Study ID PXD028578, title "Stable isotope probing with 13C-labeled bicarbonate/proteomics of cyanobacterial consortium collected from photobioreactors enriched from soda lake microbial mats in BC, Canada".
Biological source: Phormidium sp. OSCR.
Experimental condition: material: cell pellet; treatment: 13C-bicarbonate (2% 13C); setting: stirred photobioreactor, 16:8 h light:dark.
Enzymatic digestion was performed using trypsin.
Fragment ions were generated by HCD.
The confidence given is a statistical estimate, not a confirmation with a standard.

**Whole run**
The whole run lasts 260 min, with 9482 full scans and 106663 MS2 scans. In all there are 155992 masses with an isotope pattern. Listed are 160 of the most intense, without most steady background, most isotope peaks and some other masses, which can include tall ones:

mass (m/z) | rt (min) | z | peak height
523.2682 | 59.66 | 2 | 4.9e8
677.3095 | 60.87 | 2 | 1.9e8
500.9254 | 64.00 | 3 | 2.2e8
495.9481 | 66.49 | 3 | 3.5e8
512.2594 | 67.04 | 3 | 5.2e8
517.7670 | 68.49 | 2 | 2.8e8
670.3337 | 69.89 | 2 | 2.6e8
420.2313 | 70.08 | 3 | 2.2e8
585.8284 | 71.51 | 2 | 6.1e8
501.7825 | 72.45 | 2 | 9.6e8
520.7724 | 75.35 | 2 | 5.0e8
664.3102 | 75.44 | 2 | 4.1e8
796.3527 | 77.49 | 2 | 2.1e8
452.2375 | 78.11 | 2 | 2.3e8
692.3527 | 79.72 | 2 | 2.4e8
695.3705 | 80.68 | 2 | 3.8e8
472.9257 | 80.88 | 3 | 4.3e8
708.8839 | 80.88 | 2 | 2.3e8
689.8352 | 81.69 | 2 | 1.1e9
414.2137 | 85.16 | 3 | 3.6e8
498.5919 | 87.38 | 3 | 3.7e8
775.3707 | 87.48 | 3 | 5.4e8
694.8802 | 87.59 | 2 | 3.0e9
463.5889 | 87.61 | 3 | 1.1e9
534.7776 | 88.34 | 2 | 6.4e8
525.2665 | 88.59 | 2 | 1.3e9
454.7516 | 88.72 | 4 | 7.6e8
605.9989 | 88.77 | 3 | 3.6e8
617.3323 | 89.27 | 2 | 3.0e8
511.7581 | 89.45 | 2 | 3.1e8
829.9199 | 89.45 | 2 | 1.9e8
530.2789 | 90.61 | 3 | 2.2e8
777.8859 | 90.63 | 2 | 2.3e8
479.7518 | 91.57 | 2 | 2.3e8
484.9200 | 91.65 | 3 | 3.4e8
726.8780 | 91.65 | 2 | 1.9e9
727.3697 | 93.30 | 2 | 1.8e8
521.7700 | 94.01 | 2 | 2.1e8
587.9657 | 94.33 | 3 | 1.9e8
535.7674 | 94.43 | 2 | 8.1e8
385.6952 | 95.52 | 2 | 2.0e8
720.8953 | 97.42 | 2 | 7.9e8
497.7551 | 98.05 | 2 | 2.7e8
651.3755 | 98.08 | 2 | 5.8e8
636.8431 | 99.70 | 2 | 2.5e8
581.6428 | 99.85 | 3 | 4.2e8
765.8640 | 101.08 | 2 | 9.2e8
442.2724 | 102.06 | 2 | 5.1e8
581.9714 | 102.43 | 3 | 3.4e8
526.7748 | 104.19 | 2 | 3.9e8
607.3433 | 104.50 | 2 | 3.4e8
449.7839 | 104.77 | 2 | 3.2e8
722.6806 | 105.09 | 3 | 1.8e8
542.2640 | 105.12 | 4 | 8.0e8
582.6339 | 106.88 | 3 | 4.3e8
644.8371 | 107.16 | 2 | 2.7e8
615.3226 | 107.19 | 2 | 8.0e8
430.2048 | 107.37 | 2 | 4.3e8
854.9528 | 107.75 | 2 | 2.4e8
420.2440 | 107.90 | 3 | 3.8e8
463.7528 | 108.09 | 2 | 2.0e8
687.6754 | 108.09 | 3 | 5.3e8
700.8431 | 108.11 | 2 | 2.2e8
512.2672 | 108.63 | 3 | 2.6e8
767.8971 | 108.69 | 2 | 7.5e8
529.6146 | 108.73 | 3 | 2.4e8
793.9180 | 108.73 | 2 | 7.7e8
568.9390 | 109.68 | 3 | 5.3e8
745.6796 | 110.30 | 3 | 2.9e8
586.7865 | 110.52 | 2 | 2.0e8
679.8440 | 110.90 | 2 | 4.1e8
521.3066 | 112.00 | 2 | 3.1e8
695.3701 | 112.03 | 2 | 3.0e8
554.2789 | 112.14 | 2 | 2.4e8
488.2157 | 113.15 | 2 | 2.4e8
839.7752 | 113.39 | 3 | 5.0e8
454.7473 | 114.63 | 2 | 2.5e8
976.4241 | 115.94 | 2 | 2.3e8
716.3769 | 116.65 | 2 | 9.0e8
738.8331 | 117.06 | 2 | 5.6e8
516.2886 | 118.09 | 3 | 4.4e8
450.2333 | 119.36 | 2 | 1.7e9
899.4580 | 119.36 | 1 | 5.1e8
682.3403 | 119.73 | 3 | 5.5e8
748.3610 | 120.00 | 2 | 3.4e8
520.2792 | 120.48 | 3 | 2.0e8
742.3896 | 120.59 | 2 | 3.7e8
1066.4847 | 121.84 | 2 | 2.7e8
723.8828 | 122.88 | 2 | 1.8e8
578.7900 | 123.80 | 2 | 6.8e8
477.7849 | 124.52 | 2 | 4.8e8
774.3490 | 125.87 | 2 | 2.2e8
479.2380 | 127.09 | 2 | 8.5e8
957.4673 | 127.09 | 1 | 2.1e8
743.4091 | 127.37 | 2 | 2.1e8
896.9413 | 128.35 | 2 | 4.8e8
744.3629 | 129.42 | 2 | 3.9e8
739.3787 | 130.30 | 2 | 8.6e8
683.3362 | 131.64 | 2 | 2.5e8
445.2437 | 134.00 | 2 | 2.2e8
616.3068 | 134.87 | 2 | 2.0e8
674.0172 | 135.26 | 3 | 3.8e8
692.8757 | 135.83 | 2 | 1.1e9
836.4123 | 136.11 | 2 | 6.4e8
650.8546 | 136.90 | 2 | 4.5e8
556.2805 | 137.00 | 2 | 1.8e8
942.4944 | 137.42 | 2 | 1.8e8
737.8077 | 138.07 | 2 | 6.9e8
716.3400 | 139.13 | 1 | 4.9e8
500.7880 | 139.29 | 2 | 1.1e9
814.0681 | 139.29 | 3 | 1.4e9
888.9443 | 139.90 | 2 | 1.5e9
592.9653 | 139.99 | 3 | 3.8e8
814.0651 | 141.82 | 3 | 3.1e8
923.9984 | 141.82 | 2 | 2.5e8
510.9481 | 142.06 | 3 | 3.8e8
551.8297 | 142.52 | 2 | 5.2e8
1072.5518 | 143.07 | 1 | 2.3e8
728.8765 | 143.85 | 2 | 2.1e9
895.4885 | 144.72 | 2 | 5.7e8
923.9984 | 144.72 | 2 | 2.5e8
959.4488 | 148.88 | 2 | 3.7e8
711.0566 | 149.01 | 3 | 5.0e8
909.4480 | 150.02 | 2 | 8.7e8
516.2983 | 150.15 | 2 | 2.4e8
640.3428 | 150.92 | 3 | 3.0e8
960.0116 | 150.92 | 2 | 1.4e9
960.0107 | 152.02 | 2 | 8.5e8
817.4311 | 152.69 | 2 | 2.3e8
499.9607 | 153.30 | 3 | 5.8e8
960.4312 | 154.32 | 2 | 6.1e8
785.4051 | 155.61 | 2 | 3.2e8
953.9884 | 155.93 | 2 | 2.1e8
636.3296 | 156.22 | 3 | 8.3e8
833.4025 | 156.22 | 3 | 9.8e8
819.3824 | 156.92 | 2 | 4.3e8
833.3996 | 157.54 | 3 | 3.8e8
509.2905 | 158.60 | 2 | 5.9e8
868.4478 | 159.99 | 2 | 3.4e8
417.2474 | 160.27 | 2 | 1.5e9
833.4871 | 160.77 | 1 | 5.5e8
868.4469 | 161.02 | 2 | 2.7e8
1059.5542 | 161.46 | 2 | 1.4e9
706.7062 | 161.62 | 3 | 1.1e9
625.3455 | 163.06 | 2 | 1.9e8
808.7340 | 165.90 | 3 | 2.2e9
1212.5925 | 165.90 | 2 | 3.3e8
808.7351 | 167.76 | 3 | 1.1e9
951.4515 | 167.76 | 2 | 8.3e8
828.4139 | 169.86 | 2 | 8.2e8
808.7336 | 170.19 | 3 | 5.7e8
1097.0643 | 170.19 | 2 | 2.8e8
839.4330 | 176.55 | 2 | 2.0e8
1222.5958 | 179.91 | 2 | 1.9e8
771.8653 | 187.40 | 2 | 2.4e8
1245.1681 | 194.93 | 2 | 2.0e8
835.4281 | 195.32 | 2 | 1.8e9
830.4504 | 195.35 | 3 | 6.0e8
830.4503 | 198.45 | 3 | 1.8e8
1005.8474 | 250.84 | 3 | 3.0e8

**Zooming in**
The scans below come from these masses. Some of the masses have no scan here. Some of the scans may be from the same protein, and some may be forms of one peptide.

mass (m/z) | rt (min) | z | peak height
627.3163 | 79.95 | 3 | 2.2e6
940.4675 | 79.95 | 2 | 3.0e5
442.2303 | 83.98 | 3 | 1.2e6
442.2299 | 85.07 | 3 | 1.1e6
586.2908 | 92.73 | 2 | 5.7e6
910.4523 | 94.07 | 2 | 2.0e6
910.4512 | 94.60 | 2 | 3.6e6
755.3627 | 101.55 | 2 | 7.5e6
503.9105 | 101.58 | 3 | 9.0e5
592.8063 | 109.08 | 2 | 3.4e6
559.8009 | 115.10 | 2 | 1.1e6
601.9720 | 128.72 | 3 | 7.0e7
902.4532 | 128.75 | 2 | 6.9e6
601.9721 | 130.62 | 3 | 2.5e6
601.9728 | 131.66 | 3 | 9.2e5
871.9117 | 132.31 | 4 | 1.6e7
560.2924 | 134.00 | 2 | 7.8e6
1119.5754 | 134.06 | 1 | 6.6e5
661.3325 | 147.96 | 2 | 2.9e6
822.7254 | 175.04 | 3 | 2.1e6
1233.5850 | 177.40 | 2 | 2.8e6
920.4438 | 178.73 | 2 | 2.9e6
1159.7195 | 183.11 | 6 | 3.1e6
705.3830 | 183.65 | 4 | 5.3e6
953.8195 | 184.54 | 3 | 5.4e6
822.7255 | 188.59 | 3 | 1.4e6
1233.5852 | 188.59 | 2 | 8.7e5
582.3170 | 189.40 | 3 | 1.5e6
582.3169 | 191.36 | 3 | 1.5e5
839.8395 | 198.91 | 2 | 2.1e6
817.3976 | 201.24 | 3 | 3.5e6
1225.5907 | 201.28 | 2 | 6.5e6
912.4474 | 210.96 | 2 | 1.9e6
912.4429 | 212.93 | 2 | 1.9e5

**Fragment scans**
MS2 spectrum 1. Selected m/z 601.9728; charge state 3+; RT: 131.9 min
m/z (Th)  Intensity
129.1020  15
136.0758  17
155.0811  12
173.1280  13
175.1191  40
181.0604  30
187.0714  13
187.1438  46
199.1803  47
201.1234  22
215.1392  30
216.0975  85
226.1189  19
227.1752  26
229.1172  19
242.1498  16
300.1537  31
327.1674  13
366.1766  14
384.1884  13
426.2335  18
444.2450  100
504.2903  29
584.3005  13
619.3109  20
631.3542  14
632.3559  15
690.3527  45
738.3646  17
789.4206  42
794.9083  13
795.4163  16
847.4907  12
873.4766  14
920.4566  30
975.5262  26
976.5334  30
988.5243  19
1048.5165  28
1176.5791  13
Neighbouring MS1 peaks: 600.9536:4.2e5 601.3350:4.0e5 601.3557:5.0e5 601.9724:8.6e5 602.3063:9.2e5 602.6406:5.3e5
Possible peptides:
1) SQLDALQQMVADSNKR [0.99]
Annotation:
175.12  y1
216.10  b2
300.15  int(LDA)
504.29  y4
619.31  y5
690.35  y6
738.36  y13++
789.42  y7
794.91  y14++
795.42  y14++ iso1
920.46  y8
1048.52  y9
1176.58  y10

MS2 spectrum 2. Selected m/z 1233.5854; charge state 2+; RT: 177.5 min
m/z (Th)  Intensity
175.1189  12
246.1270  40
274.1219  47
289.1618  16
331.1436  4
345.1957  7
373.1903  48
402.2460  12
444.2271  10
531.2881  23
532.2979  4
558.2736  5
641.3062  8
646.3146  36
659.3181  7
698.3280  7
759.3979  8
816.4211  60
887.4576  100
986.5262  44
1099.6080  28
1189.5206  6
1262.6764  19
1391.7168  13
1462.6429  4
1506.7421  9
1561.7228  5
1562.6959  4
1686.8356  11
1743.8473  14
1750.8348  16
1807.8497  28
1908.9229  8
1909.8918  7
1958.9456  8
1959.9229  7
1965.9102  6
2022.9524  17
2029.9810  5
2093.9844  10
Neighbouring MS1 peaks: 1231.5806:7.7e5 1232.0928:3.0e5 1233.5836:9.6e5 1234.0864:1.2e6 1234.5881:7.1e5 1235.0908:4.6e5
Possible peptides:
1) C[Carbamidomethyl]LVAGGTGPM[Oxidation]DEYLVAGIDEINR [0.99]
Annotation:
175.12  y1
246.13  a2
274.12  b2
289.16  y2
345.20  a3
373.19  b3
402.25  y3
444.23  b4
531.29  y4
558.27  b6
641.31  b7-H2O
646.31  y5
659.32  b7
698.33  b8-H2O
759.40  y6
816.42  y7
887.46  y8
986.53  y9
1099.61  y10
1262.68  y11
1391.72  y12
1462.64  b14-H2O
1506.74  y13
1686.84  y15-CH4SO
1743.85  y16-CH4SO
1750.83  y15
1807.85  y16
1958.95  y19-CH4SO
1965.91  y18
2022.95  y19
2029.98  y20-CH4SO
2093.98  y20

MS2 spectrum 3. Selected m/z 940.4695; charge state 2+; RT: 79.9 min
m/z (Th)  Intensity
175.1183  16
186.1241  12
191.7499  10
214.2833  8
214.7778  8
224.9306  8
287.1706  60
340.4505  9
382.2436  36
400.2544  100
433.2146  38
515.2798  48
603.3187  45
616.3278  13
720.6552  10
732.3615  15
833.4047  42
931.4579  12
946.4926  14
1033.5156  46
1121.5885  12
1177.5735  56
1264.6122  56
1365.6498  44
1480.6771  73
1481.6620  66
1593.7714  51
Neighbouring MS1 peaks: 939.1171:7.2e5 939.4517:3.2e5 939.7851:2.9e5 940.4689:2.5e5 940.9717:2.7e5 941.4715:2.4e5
Possible peptides:
1) TGKIDTSGSSITEGIGNSR [0.99]
Annotation:
175.12  y1
186.12  int(GK)
287.17  b3
382.24  b4-H2O
400.25  b4
433.21  y4
515.28  b5
603.32  y6
616.33  b6
732.36  y7
833.40  y8
931.46  p-H2O++
946.49  y9
1033.52  y10
1177.57  y12
1264.61  y13
1365.65  y14
1480.68  y15
1593.77  y16

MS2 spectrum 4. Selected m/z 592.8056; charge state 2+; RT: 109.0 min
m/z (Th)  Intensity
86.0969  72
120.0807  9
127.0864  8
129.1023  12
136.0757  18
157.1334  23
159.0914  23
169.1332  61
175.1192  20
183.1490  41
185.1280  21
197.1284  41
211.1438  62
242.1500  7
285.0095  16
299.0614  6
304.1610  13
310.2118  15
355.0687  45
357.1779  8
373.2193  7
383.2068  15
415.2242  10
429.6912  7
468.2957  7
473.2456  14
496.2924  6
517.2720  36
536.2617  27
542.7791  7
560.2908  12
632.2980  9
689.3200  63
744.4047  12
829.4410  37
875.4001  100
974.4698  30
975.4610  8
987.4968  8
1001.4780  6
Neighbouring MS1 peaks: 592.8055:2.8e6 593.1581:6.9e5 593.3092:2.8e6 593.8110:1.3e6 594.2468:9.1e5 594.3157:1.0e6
Possible peptides:
1) LPVWGDGSPTR [0.99]
Annotation:
86.10  immonium L/I
159.09  immonium W
169.13  int(PV-CO)
175.12  y1
183.15  a2
197.13  int(PV)
211.14  b2
310.21  b3
373.22  y3
383.21  int(PVW)
429.69  y8-NH3++
468.30  a4
496.29  b4
517.27  y5
536.26  y10++
632.30  y6
689.32  y7
875.40  y8
974.47  y9

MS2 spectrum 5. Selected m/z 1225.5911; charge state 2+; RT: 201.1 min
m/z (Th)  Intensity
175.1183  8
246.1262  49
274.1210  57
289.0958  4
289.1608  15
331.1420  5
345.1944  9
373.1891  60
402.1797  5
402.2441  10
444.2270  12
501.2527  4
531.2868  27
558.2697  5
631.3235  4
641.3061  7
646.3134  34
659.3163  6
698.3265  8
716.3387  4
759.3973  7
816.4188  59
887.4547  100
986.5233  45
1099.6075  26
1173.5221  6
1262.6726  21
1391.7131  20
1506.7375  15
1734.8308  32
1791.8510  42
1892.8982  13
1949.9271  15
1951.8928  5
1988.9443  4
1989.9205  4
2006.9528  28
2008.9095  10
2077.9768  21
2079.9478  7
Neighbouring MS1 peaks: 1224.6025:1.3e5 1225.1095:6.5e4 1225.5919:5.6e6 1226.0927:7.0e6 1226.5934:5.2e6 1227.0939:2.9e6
Relative to scan 2, this peptide measures about 15.99 Da lighter. Shared peaks include that scan's y6, y7, y8, y9, y10, y11, y12 and y13. Shifted by that mass: that scan's y15 to 1734.83, y16 to 1791.85, y18 to 1949.93, y19 to 2006.95, y20 to 2077.98.
Possible peptides:
1) C[Carbamidomethyl]LVAGGTGPMDEYLVAGIDEINR [0.99]
Annotation:
175.12  y1
246.13  a2
274.12  b2
289.16  y2
345.19  a3
373.19  b3
402.24  y3
444.23  b4
501.25  b5
531.29  y4
558.27  b6
631.32  a7
641.31  b7-H2O
646.31  y5
659.32  b7
698.33  b8-H2O
716.34  b8
759.40  y6
816.42  y7
887.45  y8
986.52  y9
1099.61  y10
1262.67  y11
1391.71  y12
1506.74  y13
1734.83  y15
1791.85  y16
1892.90  y17
1949.93  y18
1988.94  y19-H2O
1989.92  y19-NH3
2006.95  y19
2077.98  y20

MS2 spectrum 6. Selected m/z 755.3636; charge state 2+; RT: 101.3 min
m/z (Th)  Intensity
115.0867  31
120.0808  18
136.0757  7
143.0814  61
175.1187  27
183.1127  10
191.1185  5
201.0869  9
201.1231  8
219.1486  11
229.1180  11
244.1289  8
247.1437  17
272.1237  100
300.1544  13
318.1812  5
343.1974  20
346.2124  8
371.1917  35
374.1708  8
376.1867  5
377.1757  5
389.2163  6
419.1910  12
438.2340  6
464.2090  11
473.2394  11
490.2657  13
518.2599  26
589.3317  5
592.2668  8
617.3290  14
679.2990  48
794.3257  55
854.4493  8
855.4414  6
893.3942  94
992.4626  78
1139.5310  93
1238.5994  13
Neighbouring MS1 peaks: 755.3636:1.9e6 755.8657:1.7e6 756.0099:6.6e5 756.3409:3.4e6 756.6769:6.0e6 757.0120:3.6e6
Possible peptides:
1) AAEVFVVDSQSSDR [0.99]
Annotation:
115.09  a2
120.08  immonium F
143.08  b2
175.12  y1
201.09  int(AE)
201.12  int(EV-CO)
219.15  int(VF-CO)
229.12  int(EV)
244.13  a3
247.14  int(VF)
272.12  b3
300.15  int(AEV)
343.20  a4
346.21  int(VFV)
371.19  b4
376.19  int(EVF)
377.18  y3
464.21  y4
490.27  a5
518.26  b5
589.33  a6
592.27  y5
617.33  b6
679.30  y6
794.33  y7
893.39  y8
992.46  y9
1139.53  y10
1238.60  y11

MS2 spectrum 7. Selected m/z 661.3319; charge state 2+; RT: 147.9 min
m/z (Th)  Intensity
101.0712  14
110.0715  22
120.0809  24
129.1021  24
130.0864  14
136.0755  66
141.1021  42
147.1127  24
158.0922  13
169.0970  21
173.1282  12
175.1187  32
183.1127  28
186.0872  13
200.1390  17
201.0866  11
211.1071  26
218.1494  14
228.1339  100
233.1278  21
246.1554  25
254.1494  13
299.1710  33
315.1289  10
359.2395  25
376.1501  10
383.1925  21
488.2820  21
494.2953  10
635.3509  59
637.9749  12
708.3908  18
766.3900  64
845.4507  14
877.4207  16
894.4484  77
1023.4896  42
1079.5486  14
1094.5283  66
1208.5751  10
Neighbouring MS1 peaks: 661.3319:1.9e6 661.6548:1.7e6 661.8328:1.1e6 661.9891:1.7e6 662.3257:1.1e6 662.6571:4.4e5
Possible peptides:
1) LNAEQMFEIAR [0.99]
Annotation:
101.07  immonium Q
120.08  immonium F
158.09  y1-NH3
175.12  y1
186.09  int(NA)
200.14  a2
201.09  int(AE)
211.11  b2-NH3
228.13  b2
246.16  y2
299.17  b3
315.13  int(NAE)
359.24  y3
488.28  y4
635.35  y5
766.39  y6
877.42  y7-NH3
894.45  y7
1023.49  y8
1094.53  y9
1208.58  y10

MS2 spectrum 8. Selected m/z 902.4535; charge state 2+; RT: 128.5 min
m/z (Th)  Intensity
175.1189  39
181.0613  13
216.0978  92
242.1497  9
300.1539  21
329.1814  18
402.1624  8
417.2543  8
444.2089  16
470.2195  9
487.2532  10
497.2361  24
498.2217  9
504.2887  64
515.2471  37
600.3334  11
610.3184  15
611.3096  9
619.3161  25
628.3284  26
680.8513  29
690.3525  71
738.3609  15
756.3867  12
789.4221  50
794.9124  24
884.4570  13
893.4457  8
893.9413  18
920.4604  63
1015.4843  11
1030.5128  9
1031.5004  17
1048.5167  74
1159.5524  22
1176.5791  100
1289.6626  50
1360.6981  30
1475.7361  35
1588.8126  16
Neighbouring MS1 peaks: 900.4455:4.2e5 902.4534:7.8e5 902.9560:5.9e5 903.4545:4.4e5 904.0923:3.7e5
The same neutral mass as scan 1, at another charge, but 3 min earlier. Recurring here: that scan's y5, y6, y7, y8, y9, y10, y13++ and y14++.
Possible peptides:
1) SQLDALQQMVADSNKR [0.99]
Annotation:
175.12  y1
216.10  b2
242.15  int(QL)
300.15  int(LDA)
329.18  b3
417.25  y3
444.21  b4
487.25  a5
497.24  b5-H2O
498.22  b5-NH3
504.29  y4
515.25  b5
600.33  a6
610.32  b6-H2O
611.31  b6-NH3
619.32  y5
628.33  b6
680.85  y12++
690.35  y6
738.36  y13++
756.39  b7
789.42  y7
794.91  y14++
893.45  p-H2O++
893.94  p-NH3++
920.46  y8
1015.48  b9
1030.51  y9-H2O
1031.50  y9-NH3
1048.52  y9
1159.55  y10-NH3
1176.58  y10
1289.66  y11
1360.70  y12
1475.74  y13
1588.81  y14

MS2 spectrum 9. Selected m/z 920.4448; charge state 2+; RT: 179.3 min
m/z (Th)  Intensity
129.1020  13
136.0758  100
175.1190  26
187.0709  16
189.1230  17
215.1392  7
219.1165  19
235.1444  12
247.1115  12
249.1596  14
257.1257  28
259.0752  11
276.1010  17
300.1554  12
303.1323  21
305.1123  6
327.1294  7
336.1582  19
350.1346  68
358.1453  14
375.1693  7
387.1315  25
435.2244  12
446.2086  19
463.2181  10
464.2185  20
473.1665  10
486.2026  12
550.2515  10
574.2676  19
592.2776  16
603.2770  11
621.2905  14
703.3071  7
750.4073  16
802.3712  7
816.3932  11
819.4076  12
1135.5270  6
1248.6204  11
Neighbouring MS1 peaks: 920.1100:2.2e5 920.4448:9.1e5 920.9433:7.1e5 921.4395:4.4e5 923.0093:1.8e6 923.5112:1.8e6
Possible peptides:
1) GEYLSASQLDALQQM[Oxidation]VA [0.99]
Annotation:
136.08  immonium Y
187.07  b2
189.12  y2
219.12  int(M[Oxidation]V-CO)
247.11  int(M[Oxidation]V)
257.13  int(QQ)
276.10  int(QM[Oxidation])
300.16  int(LDA)
336.16  y3
350.13  b3
375.17  int(QM[Oxidation]V)
435.22  a4
446.21  y4-H2O
463.22  b4
464.22  y4
550.25  b5
592.28  y5
603.28  b6-H2O
621.29  b6
1135.53  b11
1248.62  b12

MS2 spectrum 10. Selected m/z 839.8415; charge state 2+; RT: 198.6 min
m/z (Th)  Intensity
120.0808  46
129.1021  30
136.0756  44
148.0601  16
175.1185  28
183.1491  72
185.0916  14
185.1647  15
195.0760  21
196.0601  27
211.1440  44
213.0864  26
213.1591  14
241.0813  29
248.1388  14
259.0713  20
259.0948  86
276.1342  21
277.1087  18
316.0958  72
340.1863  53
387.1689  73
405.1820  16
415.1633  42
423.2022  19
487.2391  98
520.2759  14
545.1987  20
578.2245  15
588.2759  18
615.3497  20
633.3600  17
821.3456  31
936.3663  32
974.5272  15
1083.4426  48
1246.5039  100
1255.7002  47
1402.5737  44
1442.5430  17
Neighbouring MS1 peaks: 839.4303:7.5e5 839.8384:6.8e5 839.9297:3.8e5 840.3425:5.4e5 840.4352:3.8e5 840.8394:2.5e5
Possible peptides: unassigned

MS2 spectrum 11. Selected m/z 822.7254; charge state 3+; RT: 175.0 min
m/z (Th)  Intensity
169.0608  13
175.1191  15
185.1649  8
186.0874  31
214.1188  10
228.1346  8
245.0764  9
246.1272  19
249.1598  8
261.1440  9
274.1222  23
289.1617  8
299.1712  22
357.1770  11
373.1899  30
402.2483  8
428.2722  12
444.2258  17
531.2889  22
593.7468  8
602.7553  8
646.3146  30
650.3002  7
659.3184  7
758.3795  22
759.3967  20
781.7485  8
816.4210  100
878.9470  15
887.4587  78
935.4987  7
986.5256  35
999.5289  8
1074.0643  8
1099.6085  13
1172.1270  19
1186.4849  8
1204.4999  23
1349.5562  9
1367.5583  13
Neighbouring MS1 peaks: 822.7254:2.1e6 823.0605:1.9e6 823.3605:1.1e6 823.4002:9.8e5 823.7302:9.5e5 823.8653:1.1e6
Same neutral mass as scan 2, in a different charge state, but 2 min earlier. Shared peaks include that scan's y3, y4, y5, y6, y7, y8, y9 and y10.
Possible peptides:
1) C[Carbamidomethyl]LVAGGTGPM[Oxidation]DEYLVAGIDEINR [0.99]
Annotation:
175.12  y1
186.09  int(AGG)
228.13  int(IN)
245.08  int(DE)
246.13  a2
274.12  b2
289.16  y2
357.18  int(EIN)
373.19  b3
402.25  y3
444.23  b4
531.29  y4
646.31  y5
659.32  b7
759.40  y6
816.42  y7
887.46  y8
986.53  y9
1099.61  y10
1186.48  b12-H2O
1204.50  b12
1349.56  b13-H2O
1367.56  b13

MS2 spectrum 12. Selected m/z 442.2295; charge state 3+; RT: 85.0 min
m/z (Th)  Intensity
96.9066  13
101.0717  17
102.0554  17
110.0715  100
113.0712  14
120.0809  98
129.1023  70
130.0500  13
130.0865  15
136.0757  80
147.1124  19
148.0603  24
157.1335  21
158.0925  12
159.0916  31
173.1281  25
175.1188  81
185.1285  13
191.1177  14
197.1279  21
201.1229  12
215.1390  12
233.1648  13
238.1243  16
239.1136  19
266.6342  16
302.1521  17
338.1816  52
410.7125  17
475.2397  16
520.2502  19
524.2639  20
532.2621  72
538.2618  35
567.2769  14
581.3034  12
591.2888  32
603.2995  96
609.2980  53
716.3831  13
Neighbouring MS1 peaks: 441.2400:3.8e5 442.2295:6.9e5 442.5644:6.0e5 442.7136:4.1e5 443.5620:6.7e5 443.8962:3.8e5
Possible peptides:
1) HTALDALAGHYR [0.99]
Annotation:
110.07  immonium H
136.08  immonium Y
157.13  int(AL-CO)
158.09  y1-NH3
175.12  y1
185.13  int(AL)
238.12  y3++
239.11  b2
266.63  y4++
302.15  y5++
338.18  y2
475.24  y3
520.25  b5-H2O
532.26  y4
538.26  b5
581.30  a6
591.29  b6-H2O
603.30  y5
609.30  b6
716.38  y6

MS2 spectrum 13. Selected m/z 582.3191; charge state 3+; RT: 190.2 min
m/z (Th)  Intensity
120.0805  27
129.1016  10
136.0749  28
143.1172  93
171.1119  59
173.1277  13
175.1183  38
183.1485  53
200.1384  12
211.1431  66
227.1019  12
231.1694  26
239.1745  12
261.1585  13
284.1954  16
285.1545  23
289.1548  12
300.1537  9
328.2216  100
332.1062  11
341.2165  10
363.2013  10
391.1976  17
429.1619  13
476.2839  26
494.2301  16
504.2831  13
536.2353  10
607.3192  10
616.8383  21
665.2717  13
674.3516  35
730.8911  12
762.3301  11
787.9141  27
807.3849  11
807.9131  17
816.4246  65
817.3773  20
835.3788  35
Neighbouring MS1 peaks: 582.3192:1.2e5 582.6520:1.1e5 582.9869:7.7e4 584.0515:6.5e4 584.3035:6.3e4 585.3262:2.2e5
Possible peptides:
1) LGNIDQIRDILFGDR [0.99]
Annotation:
120.08  immonium F
143.12  a2
171.11  b2
175.12  y1
261.16  int(LF)
285.15  b3
494.23  y4
607.32  y5
616.84  y10++
674.35  y11++
730.89  y12++
787.91  y13++
807.91  y14-NH3++
816.42  y14++

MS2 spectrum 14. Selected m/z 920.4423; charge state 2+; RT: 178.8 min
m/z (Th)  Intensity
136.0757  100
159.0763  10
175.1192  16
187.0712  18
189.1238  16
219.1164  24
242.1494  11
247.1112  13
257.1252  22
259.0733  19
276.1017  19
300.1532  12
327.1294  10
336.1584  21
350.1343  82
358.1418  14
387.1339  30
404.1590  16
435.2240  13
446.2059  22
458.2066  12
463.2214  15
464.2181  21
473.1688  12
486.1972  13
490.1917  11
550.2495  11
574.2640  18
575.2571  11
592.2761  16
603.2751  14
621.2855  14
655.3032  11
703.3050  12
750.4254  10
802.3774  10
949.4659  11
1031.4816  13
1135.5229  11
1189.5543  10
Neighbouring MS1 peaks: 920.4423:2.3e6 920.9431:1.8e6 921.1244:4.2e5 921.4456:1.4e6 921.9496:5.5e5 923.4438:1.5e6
The same precursor as scan 9. Shared peaks include scan 9's b4, b5, b6, b11, y2, y3, y4 and y5.
Possible peptides:
1) GEYLSASQLDALQQM[Oxidation]VA [0.99]
Annotation:
136.08  immonium Y
159.08  a2
187.07  b2
189.12  y2
219.12  int(M[Oxidation]V-CO)
242.15  int(QL)
247.11  int(M[Oxidation]V)
257.13  int(QQ)
276.10  int(QM[Oxidation])
300.15  int(LDA)
336.16  y3
350.13  b3
404.16  int(QQM[Oxidation])
435.22  a4
446.21  y4-H2O
463.22  b4
464.22  y4
550.25  b5
575.26  y5-NH3
592.28  y5
603.28  b6-H2O
621.29  b6
949.47  b9
1135.52  b11

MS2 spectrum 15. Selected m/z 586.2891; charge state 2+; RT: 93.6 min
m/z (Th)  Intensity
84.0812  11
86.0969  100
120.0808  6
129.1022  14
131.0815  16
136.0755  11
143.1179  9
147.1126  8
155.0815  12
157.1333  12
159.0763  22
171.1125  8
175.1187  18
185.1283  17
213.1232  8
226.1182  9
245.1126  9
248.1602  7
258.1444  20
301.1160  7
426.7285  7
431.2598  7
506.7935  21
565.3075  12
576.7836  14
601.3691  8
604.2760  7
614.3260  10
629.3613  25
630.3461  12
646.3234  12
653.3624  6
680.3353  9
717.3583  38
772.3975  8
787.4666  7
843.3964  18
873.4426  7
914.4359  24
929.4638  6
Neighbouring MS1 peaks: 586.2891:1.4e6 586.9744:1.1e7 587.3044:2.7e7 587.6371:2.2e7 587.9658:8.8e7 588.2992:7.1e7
Possible peptides:
1) SAVAYDNLYR [0.99]
Annotation:
86.10  immonium L/I
131.08  a2
136.08  immonium Y
143.12  int(AV-CO)
159.08  b2
171.11  int(AV)
175.12  y1
258.14  b3
565.31  y4
680.34  y5
843.40  y6
914.44  y7

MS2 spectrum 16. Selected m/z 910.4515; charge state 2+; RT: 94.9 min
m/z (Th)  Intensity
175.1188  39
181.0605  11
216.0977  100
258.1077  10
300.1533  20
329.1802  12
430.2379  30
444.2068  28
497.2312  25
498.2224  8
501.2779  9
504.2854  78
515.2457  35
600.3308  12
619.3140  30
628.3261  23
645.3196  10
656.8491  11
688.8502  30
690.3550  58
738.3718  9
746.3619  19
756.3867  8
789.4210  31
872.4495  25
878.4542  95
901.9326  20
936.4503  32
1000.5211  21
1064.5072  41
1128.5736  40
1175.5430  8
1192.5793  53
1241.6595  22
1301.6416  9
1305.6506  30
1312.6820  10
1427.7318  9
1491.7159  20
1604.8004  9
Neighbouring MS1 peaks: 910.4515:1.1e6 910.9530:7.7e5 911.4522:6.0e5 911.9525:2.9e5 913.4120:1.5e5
Relative to scan 1, this peptide measures about 15.99 Da heavier. Shared peaks include that scan's b2, y1, y4, y5, y6 and y7. Moved by the same mass, divided by the ion's charge: that scan's y8 to 936.45, y9 to 1064.51, y10 to 1192.58, y13++ to 746.36.
Possible peptides:
1) SQLDALQQM[Oxidation]VADSNKR [0.99]
Annotation:
175.12  y1
216.10  b2
300.15  int(LDA)
329.18  b3
444.21  b4
497.23  b5-H2O
498.22  b5-NH3
504.29  y4
515.25  b5
600.33  a6
619.31  y5
628.33  b6
656.85  y12-CH4SO++
688.85  y12++
690.36  y6
738.37  b7-H2O
746.36  y13++
756.39  b7
789.42  y7
872.45  y8-CH4SO
878.45  p-CH4SO++
901.93  p-NH3++
936.45  y8
1064.51  y9
1128.57  y10-CH4SO
1175.54  y10-NH3
1192.58  y10
1241.66  y11-CH4SO
1305.65  y11
1491.72  y13
1604.80  y14

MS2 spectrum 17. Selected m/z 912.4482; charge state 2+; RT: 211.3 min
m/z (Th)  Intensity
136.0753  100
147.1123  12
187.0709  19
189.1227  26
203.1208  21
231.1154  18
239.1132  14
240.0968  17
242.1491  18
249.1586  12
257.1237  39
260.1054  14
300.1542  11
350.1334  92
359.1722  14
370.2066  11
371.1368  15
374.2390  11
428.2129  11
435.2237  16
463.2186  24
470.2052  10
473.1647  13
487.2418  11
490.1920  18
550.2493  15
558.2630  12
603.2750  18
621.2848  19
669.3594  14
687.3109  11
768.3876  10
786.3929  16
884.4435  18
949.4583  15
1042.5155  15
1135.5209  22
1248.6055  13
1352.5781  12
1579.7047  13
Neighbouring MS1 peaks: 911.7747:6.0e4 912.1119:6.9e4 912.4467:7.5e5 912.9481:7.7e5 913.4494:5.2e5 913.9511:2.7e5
Compared with scan 14, this peptide measures about 15.99 Da lighter. The peaks in common include scan 14's b2, b3, b4, b5, b6, b9, b11 and y2.
Possible peptides:
1) GEYLSASQLDALQQMVA [0.99]
Annotation:
136.08  immonium Y
187.07  b2
189.12  y2
203.12  int(MV-CO)
231.12  int(MV)
242.15  int(QL)
257.12  int(QQ)
260.11  int(QM)
300.15  int(LDA)
350.13  b3
359.17  int(QMV)
370.21  int(LQQ)
428.21  int(QLDA)
435.22  a4
463.22  b4
550.25  b5
603.28  b6-H2O
621.28  b6
949.46  b9
1135.52  b11
1248.61  b12

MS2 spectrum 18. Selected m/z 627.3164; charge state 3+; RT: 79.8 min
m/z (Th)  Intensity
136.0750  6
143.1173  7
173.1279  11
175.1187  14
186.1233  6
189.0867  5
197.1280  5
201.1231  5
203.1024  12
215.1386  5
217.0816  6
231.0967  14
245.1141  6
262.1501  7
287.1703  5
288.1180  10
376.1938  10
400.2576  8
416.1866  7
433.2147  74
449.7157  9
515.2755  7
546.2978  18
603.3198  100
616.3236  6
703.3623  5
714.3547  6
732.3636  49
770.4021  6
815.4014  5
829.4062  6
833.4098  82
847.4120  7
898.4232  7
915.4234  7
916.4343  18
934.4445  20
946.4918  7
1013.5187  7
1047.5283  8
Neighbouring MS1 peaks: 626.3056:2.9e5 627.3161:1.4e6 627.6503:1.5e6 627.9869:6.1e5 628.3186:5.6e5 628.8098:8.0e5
The same neutral mass as scan 3, in a different charge state and at about the same time. Recurring here: that scan's b5, b6, y1, y4, y6, y7, y8 and y9.
Possible peptides:
1) TGKIDTSGSSITEGIGNSR [0.99]
Annotation:
173.13  int(SI-CO)
175.12  y1
186.12  int(GK)
189.09  int(TS)
197.13  int(IT-H2O)
201.12  int(SI)
203.10  int(TE-CO)
215.14  int(IT)
217.08  int(DT)
231.10  int(TE)
262.15  y2
287.17  b3
288.12  int(TEG)
376.19  y3
400.26  b4
416.19  y4-NH3
433.21  y4
515.28  b5
546.30  y5
603.32  y6
616.32  b6
703.36  b7
714.35  y7-H2O
732.36  y7
815.40  y8-H2O
829.41  b9-H2O
833.41  y8
847.41  b9
916.43  b10-H2O
934.44  b10
946.49  y9
1047.53  b11

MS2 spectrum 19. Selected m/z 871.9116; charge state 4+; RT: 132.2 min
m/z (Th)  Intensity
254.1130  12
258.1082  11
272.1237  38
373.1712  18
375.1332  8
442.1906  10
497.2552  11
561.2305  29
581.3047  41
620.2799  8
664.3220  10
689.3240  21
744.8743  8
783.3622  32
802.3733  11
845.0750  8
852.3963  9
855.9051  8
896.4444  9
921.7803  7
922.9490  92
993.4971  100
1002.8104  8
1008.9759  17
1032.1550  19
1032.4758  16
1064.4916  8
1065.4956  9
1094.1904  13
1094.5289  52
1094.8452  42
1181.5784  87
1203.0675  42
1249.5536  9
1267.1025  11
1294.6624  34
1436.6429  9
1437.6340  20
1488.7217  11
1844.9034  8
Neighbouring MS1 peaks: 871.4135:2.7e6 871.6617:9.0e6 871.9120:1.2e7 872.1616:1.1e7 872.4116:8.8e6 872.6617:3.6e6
Possible peptides: unidentified
Some peaks fit a peptide that may have been co-isolated: TTSTSNQMVKPYQGDPQMGHLSTPISDSAFTR, 4+, precursor 871.41. Ions: y5 581.30, y7 783.36, y8 896.44, y9 993.50, y11 1181.58, y12 1294.66, y17 1844.90

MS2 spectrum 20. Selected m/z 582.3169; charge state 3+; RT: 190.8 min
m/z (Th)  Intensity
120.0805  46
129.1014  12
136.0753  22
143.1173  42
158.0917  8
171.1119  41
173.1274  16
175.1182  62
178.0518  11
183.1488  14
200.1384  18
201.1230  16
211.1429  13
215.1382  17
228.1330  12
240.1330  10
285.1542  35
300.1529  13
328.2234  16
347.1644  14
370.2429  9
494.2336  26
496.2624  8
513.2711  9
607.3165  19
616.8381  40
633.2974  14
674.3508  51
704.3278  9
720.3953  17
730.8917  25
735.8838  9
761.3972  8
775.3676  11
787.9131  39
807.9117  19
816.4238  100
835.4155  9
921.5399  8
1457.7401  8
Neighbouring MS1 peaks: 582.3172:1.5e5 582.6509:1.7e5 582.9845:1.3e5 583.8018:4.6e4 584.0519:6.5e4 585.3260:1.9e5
Same precursor as scan 13. The peaks in common include scan 13's y1, y4, y5, y10++, y11++, y12++, y13++ and y14++.
Possible peptides:
1) LGNIDQIRDILFGDR [0.99]
Annotation:
120.08  immonium F
143.12  a2
158.09  y1-NH3
171.11  b2
175.12  y1
200.14  int(NI-CO)
228.13  int(NI)
285.15  b3
347.16  y3
494.23  y4
496.26  y8++
513.27  int(DQIR)
607.32  y5
616.84  y10++
674.35  y11++
720.40  y6
730.89  y12++
787.91  y13++
807.91  y14-NH3++
816.42  y14++

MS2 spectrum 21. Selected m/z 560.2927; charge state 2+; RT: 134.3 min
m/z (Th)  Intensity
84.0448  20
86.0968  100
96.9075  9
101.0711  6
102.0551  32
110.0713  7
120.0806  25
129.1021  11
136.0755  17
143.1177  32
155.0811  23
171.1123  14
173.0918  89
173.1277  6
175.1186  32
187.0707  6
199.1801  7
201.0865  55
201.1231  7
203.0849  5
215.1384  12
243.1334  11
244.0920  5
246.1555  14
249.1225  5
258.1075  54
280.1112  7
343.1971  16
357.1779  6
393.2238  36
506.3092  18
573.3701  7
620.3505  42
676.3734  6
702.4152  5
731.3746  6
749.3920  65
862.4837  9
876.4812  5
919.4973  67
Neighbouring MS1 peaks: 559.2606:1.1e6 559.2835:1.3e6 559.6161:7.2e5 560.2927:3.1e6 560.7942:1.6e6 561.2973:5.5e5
Possible peptides:
1) AEGLENIFAR [0.99]
Annotation:
84.04  immonium E-H2O
86.10  immonium L/I
102.06  immonium E
120.08  immonium F
143.12  int(GL-CO)
171.11  int(GL)
173.09  a2
175.12  y1
187.07  int(EG)
201.09  b2
215.14  int(LE-CO)
243.13  int(LE)
244.09  int(EN)
246.16  y2
258.11  b3
357.18  int(LEN)
393.22  y3
506.31  y4
620.35  y5
731.37  y6-H2O
749.39  y6
862.48  y7
919.50  y8

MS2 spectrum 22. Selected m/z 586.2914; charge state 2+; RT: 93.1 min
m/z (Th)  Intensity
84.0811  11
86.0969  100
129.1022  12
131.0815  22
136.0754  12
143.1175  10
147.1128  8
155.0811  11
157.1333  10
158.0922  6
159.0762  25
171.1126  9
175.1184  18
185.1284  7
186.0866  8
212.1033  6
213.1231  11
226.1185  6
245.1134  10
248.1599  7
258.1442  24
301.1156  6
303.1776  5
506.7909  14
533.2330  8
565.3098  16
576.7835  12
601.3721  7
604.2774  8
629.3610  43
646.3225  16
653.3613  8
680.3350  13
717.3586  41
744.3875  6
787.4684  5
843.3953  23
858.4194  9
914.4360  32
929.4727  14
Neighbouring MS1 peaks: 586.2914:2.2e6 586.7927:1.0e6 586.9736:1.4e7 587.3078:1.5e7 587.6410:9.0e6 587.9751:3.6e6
Same precursor as scan 15. The peaks in common include scan 15's b2, b3, y1, y4, y5, y6 and y7.
Possible peptides:
1) SAVAYDNLYR [0.99]
Annotation:
86.10  immonium L/I
131.08  a2
136.08  immonium Y
143.12  int(AV-CO)
158.09  y1-NH3
159.08  b2
171.11  int(AV)
175.12  y1
258.14  b3
565.31  y4
680.34  y5
843.40  y6
914.44  y7

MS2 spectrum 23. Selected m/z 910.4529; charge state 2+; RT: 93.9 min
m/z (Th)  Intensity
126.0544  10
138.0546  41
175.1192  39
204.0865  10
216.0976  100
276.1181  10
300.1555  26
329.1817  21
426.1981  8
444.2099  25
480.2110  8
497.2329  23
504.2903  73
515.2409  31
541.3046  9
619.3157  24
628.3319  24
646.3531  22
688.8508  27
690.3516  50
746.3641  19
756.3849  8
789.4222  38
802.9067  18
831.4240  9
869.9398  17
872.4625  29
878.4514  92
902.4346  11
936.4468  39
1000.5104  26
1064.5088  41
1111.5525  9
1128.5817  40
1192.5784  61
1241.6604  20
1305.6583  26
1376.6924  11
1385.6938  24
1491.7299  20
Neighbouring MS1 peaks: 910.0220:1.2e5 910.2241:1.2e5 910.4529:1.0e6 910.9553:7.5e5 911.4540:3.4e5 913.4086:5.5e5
The same precursor as scan 16. The peaks in common include that scan's y7, y8, y9, y10, y11, y12++, y13 and y13++.
Possible peptides:
1) SQLDALQQM[Oxidation]VADSNKR [0.99]
Annotation:
175.12  y1
216.10  b2
300.16  int(LDA)
329.18  b3
426.20  b4-H2O
444.21  b4
497.23  b5-H2O
504.29  y4
515.24  b5
619.32  y5
628.33  b6
688.85  y12++
690.35  y6
746.36  y13++
756.38  b7
789.42  y7
802.91  y14++
872.46  y8-CH4SO
878.45  p-CH4SO++
936.45  y8
1000.51  y9-CH4SO
1064.51  y9
1128.58  y10-CH4SO
1192.58  y10
1241.66  y11-CH4SO
1305.66  y11
1376.69  y12
1491.73  y13

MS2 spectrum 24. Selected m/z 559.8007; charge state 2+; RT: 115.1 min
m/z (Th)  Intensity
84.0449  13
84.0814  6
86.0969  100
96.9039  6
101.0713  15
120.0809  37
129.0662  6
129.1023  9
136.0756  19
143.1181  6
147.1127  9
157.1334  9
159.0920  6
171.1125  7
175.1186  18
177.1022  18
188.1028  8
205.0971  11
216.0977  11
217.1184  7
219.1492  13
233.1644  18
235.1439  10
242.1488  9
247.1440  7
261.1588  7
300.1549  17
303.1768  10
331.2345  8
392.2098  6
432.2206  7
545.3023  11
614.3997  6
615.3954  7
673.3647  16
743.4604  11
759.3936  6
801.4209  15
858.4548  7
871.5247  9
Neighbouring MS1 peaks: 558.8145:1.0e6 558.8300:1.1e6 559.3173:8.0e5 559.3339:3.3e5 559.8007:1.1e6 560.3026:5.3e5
Possible peptides:
1) GFIQQLEQR [0.99]
Annotation:
84.04  immonium E-H2O
86.10  immonium L/I
101.07  immonium Q
120.08  immonium F
175.12  y1
177.10  a2
205.10  b2
233.16  int(FI-CO)
242.15  int(IQ)
261.16  int(FI)
303.18  y2
392.21  y6-H2O++
432.22  y3
545.30  y4
673.36  y5
801.42  y6

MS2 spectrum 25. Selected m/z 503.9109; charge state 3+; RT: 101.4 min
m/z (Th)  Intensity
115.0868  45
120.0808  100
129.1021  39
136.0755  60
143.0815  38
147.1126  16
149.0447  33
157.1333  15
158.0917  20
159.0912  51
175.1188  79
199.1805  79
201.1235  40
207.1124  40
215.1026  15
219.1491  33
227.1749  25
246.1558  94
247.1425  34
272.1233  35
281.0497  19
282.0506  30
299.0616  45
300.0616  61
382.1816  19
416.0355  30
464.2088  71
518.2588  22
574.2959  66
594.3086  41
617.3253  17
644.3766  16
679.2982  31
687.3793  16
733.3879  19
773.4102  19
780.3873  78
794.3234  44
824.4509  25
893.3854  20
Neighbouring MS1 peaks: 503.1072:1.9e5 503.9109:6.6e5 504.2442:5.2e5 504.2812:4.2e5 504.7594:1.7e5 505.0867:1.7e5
Same neutral mass as scan 6, in a different charge state and at about the same time. Recurring here: scan 6's b3, b5, b6, y1, y4, y6, y7 and y8.
Possible peptides:
1) AAEVFVVDSQSSDR [0.99]
Annotation:
115.09  a2
120.08  immonium F
143.08  b2
158.09  y1-NH3
175.12  y1
272.12  b3
464.21  y4
518.26  b5
617.33  b6
679.30  y6
794.32  y7
893.39  y8

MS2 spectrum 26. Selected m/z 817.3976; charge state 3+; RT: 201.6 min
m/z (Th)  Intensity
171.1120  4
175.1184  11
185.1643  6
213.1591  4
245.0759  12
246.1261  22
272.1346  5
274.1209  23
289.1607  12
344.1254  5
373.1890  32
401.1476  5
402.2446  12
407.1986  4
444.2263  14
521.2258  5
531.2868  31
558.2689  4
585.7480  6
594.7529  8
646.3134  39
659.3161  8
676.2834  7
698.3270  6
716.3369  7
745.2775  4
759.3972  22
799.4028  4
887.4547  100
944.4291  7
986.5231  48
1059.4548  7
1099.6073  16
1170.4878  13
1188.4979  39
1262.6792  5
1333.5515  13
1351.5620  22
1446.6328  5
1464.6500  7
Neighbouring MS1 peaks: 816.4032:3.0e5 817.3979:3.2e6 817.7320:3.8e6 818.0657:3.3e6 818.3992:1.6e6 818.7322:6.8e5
The same neutral mass as scan 5, in a different charge state. Shared peaks include that scan's y3, y4, y5, y6, y8, y9, y10 and y11.
Possible peptides:
1) C[Carbamidomethyl]LVAGGTGPMDEYLVAGIDEINR [0.99]
Annotation:
171.11  int(VA)
175.12  y1
185.16  int(LV-CO)
213.16  int(LV)
245.08  int(DE)
246.13  a2
272.13  y2-NH3
274.12  b2
289.16  y2
344.13  int(PMD)
373.19  b3
401.15  int(GPMD)
402.24  y3
444.23  b4
521.23  int(DEYL)
531.29  y4
558.27  b6
646.31  y5
659.32  b7
698.33  b8-H2O
716.34  b8
759.40  y6
887.45  y8
944.43  b10
986.52  y9
1059.45  b11
1099.61  y10
1170.49  b12-H2O
1188.50  b12
1262.68  y11
1333.55  b13-H2O
1351.56  b13
1446.63  b14-H2O
1464.65  b14

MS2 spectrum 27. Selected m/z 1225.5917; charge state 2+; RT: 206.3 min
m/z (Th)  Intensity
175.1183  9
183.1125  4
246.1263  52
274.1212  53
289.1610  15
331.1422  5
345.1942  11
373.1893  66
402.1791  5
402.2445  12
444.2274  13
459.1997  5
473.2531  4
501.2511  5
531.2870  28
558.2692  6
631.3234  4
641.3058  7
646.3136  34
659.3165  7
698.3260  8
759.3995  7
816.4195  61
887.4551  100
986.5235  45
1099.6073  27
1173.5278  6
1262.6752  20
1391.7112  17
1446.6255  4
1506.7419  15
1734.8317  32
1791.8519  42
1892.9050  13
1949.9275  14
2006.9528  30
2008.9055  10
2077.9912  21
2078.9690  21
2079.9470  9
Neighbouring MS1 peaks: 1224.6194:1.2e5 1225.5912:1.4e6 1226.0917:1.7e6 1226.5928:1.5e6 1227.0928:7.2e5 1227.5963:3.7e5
Same precursor as scan 5, but 5 min later. Recurring here: scan 5's y12, y13, y15, y16, y17, y18, y19 and y20.
Possible peptides:
1) C[Carbamidomethyl]LVAGGTGPMDEYLVAGIDEINR [0.99]
Annotation:
175.12  y1
246.13  a2
274.12  b2
289.16  y2
345.19  a3
373.19  b3
402.24  y3
444.23  b4
473.25  a5
501.25  b5
531.29  y4
558.27  b6
631.32  a7
641.31  b7-H2O
646.31  y5
659.32  b7
698.33  b8-H2O
759.40  y6
816.42  y7
887.46  y8
986.52  y9
1099.61  y10
1262.68  y11
1391.71  y12
1446.63  b14-H2O
1506.74  y13
1734.83  y15
1791.85  y16
1892.91  y17
1949.93  y18
2006.95  y19
2077.99  y20

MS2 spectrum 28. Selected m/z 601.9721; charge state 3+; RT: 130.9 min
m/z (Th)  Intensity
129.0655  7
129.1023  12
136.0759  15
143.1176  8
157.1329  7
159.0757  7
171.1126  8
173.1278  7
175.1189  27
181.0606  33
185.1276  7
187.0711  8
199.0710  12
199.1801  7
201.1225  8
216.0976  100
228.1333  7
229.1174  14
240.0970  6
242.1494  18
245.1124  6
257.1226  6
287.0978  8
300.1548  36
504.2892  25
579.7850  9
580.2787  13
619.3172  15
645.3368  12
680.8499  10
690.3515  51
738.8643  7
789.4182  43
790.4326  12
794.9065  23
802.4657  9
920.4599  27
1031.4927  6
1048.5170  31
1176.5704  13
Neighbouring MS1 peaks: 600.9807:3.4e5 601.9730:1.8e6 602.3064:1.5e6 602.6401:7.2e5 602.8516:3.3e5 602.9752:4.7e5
Same neutral mass as scan 8, in a different charge state, but 2 min later. Shared peaks include that scan's y5, y6, y7, y8, y9, y10, y12++ and y14++.
Possible peptides:
1) SQLDALQQMVADSNKR [0.99]
Annotation:
143.12  int(VA-CO)
157.13  int(AL-CO)
159.08  int(DA-CO)
171.11  int(VA)
175.12  y1
185.13  int(AL)
187.07  int(DA)
199.07  b2-NH3
201.12  int(LD-CO)
216.10  b2
229.12  int(LD)
242.15  int(QL)
257.12  int(QQ)
300.15  int(LDA)
504.29  y4
579.79  y10-H2O++
580.28  y10-NH3++
619.32  y5
645.34  y11++
680.85  y12++
690.35  y6
789.42  y7
794.91  y14++
920.46  y8
1031.49  y9-NH3
1048.52  y9
1176.57  y10

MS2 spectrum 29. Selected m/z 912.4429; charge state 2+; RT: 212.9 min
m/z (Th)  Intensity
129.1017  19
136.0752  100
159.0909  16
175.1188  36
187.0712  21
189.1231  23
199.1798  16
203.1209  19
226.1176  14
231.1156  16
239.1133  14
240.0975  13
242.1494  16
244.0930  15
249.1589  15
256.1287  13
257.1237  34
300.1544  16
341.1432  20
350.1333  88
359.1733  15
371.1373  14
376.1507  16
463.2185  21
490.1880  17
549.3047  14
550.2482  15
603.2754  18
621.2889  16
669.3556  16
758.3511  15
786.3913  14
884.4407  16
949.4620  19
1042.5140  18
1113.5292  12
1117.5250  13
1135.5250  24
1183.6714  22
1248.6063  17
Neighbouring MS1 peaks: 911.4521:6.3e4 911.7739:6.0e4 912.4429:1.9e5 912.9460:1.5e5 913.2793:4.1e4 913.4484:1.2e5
The same precursor as scan 17, but 2 min later. Recurring here: scan 17's b3, b4, b5, b6, b9, b11, b12 and y2.
Possible peptides:
1) GEYLSASQLDALQQMVA [0.99]
Annotation:
136.08  immonium Y
187.07  b2
189.12  y2
203.12  int(MV-CO)
231.12  int(MV)
242.15  int(QL)
257.12  int(QQ)
300.15  int(LDA)
350.13  b3
359.17  int(QMV)
463.22  b4
550.25  b5
603.28  b6-H2O
621.29  b6
949.46  b9
1135.53  b11
1248.61  b12

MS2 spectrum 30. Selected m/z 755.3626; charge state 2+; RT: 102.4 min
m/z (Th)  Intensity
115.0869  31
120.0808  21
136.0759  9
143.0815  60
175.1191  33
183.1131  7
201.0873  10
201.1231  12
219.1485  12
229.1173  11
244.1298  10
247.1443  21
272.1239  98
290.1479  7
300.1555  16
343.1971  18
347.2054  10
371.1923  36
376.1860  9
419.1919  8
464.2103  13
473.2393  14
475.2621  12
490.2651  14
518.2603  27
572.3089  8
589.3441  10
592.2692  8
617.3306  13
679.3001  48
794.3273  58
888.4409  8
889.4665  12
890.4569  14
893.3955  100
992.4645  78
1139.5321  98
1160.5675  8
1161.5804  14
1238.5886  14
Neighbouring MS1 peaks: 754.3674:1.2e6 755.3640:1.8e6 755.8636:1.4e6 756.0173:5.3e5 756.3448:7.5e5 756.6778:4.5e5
The same neutral mass as scan 25, in a different charge state. The peaks in common include that scan's b3, b5, b6, y1, y4, y6, y7 and y8.
Possible peptides:
1) AAEVFVVDSQSSDR [0.99]
Annotation:
115.09  a2
120.08  immonium F
143.08  b2
175.12  y1
201.09  int(AE)
201.12  int(EV-CO)
219.15  int(VF-CO)
229.12  int(EV)
244.13  a3
247.14  int(VF)
272.12  b3
290.15  y2
300.16  int(AEV)
343.20  a4
371.19  b4
376.19  int(EVF)
464.21  y4
490.27  a5
518.26  b5
592.27  y5
617.33  b6
679.30  y6
794.33  y7
893.40  y8
992.46  y9
1139.53  y10

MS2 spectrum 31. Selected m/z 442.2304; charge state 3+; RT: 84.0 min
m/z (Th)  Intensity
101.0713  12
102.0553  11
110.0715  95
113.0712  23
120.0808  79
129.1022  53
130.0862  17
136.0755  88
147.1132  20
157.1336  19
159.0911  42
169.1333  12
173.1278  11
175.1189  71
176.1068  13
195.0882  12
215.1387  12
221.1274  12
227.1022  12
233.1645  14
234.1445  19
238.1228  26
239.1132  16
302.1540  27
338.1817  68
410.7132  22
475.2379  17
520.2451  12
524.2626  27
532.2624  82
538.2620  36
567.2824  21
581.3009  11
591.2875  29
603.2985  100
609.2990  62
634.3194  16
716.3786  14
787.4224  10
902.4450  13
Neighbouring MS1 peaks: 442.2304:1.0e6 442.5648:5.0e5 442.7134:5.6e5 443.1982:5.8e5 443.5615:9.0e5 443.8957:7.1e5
The same precursor as scan 12. Shared peaks include scan 12's y1, y2, y3, y3++, y4, y5, y5++ and y6.
Possible peptides:
1) HTALDALAGHYR [0.99]
Annotation:
110.07  immonium H
136.08  immonium Y
175.12  y1
195.09  int(GH)
238.12  y3++
239.11  b2
302.15  y5++
338.18  y2
475.24  y3
520.25  b5-H2O
532.26  y4
538.26  b5
581.30  a6
591.29  b6-H2O
603.30  y5
609.30  b6
716.38  y6
787.42  y7
902.45  y8

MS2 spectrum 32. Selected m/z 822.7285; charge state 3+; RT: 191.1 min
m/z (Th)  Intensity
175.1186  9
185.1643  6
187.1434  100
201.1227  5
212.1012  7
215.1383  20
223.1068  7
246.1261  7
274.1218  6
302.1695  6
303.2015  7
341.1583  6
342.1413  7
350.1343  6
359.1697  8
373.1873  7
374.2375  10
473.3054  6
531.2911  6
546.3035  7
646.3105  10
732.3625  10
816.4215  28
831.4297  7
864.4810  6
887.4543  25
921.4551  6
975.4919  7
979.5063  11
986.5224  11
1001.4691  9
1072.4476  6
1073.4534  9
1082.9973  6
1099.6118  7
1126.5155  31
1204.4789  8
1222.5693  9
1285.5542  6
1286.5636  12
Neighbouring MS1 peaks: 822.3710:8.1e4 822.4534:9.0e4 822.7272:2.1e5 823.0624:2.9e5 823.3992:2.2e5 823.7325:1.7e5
The same neutral mass as scan 2, at another charge, but 14 min later. Recurring here: that scan's b3, y1, y4, y5, y7, y8, y9 and y10.
Possible peptides:
1) C[Carbamidomethyl]LVAGGTGPM[Oxidation]DEYLVAGIDEINR [0.90]
Annotation:
175.12  y1
246.13  a2
274.12  b2
373.19  b3
531.29  y4
646.31  y5
816.42  y7
887.45  y8
986.52  y9
1099.61  y10
1204.48  b12

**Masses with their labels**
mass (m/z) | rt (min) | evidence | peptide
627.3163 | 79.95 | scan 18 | TGKIDTSGSSITEGIGNSR
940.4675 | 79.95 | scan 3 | TGKIDTSGSSITEGIGNSR
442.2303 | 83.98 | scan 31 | HTALDALAGHYR
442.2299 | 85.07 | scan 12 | HTALDALAGHYR
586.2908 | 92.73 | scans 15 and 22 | SAVAYDNLYR
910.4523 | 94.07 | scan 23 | SQLDALQQM[Oxidation]VADSNKR
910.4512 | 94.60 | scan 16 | SQLDALQQM[Oxidation]VADSNKR
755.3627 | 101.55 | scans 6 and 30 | AAEVFVVDSQSSDR
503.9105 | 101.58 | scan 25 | AAEVFVVDSQSSDR
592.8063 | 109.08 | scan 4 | LPVWGDGSPTR
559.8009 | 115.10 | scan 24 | GFIQQLEQR
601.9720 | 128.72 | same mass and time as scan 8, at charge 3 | SQLDALQQMVADSNKR
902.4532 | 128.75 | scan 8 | SQLDALQQMVADSNKR
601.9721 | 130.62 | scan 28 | SQLDALQQMVADSNKR
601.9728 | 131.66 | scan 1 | SQLDALQQMVADSNKR
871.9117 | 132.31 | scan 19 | not assigned
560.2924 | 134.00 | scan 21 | AEGLENIFAR
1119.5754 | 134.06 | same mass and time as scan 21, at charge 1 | AEGLENIFAR
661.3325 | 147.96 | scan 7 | LNAEQMFEIAR
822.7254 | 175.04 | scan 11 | C[Carbamidomethyl]LVAGGTGPM[Oxidation]DEYLVAGIDEINR
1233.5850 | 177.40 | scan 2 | C[Carbamidomethyl]LVAGGTGPM[Oxidation]DEYLVAGIDEINR
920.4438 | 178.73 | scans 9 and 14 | GEYLSASQLDALQQM[Oxidation]VA
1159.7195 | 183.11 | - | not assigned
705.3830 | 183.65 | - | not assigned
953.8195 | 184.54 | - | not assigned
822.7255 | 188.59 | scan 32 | C[Carbamidomethyl]LVAGGTGPM[Oxidation]DEYLVAGIDEINR
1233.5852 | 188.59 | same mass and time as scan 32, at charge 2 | C[Carbamidomethyl]LVAGGTGPM[Oxidation]DEYLVAGIDEINR
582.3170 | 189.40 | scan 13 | LGNIDQIRDILFGDR
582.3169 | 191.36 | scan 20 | LGNIDQIRDILFGDR
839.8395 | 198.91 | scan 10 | not assigned
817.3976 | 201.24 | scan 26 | C[Carbamidomethyl]LVAGGTGPMDEYLVAGIDEINR
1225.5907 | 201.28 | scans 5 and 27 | C[Carbamidomethyl]LVAGGTGPMDEYLVAGIDEINR
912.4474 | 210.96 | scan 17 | GEYLSASQLDALQQMVA
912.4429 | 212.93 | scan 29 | GEYLSASQLDALQQMVA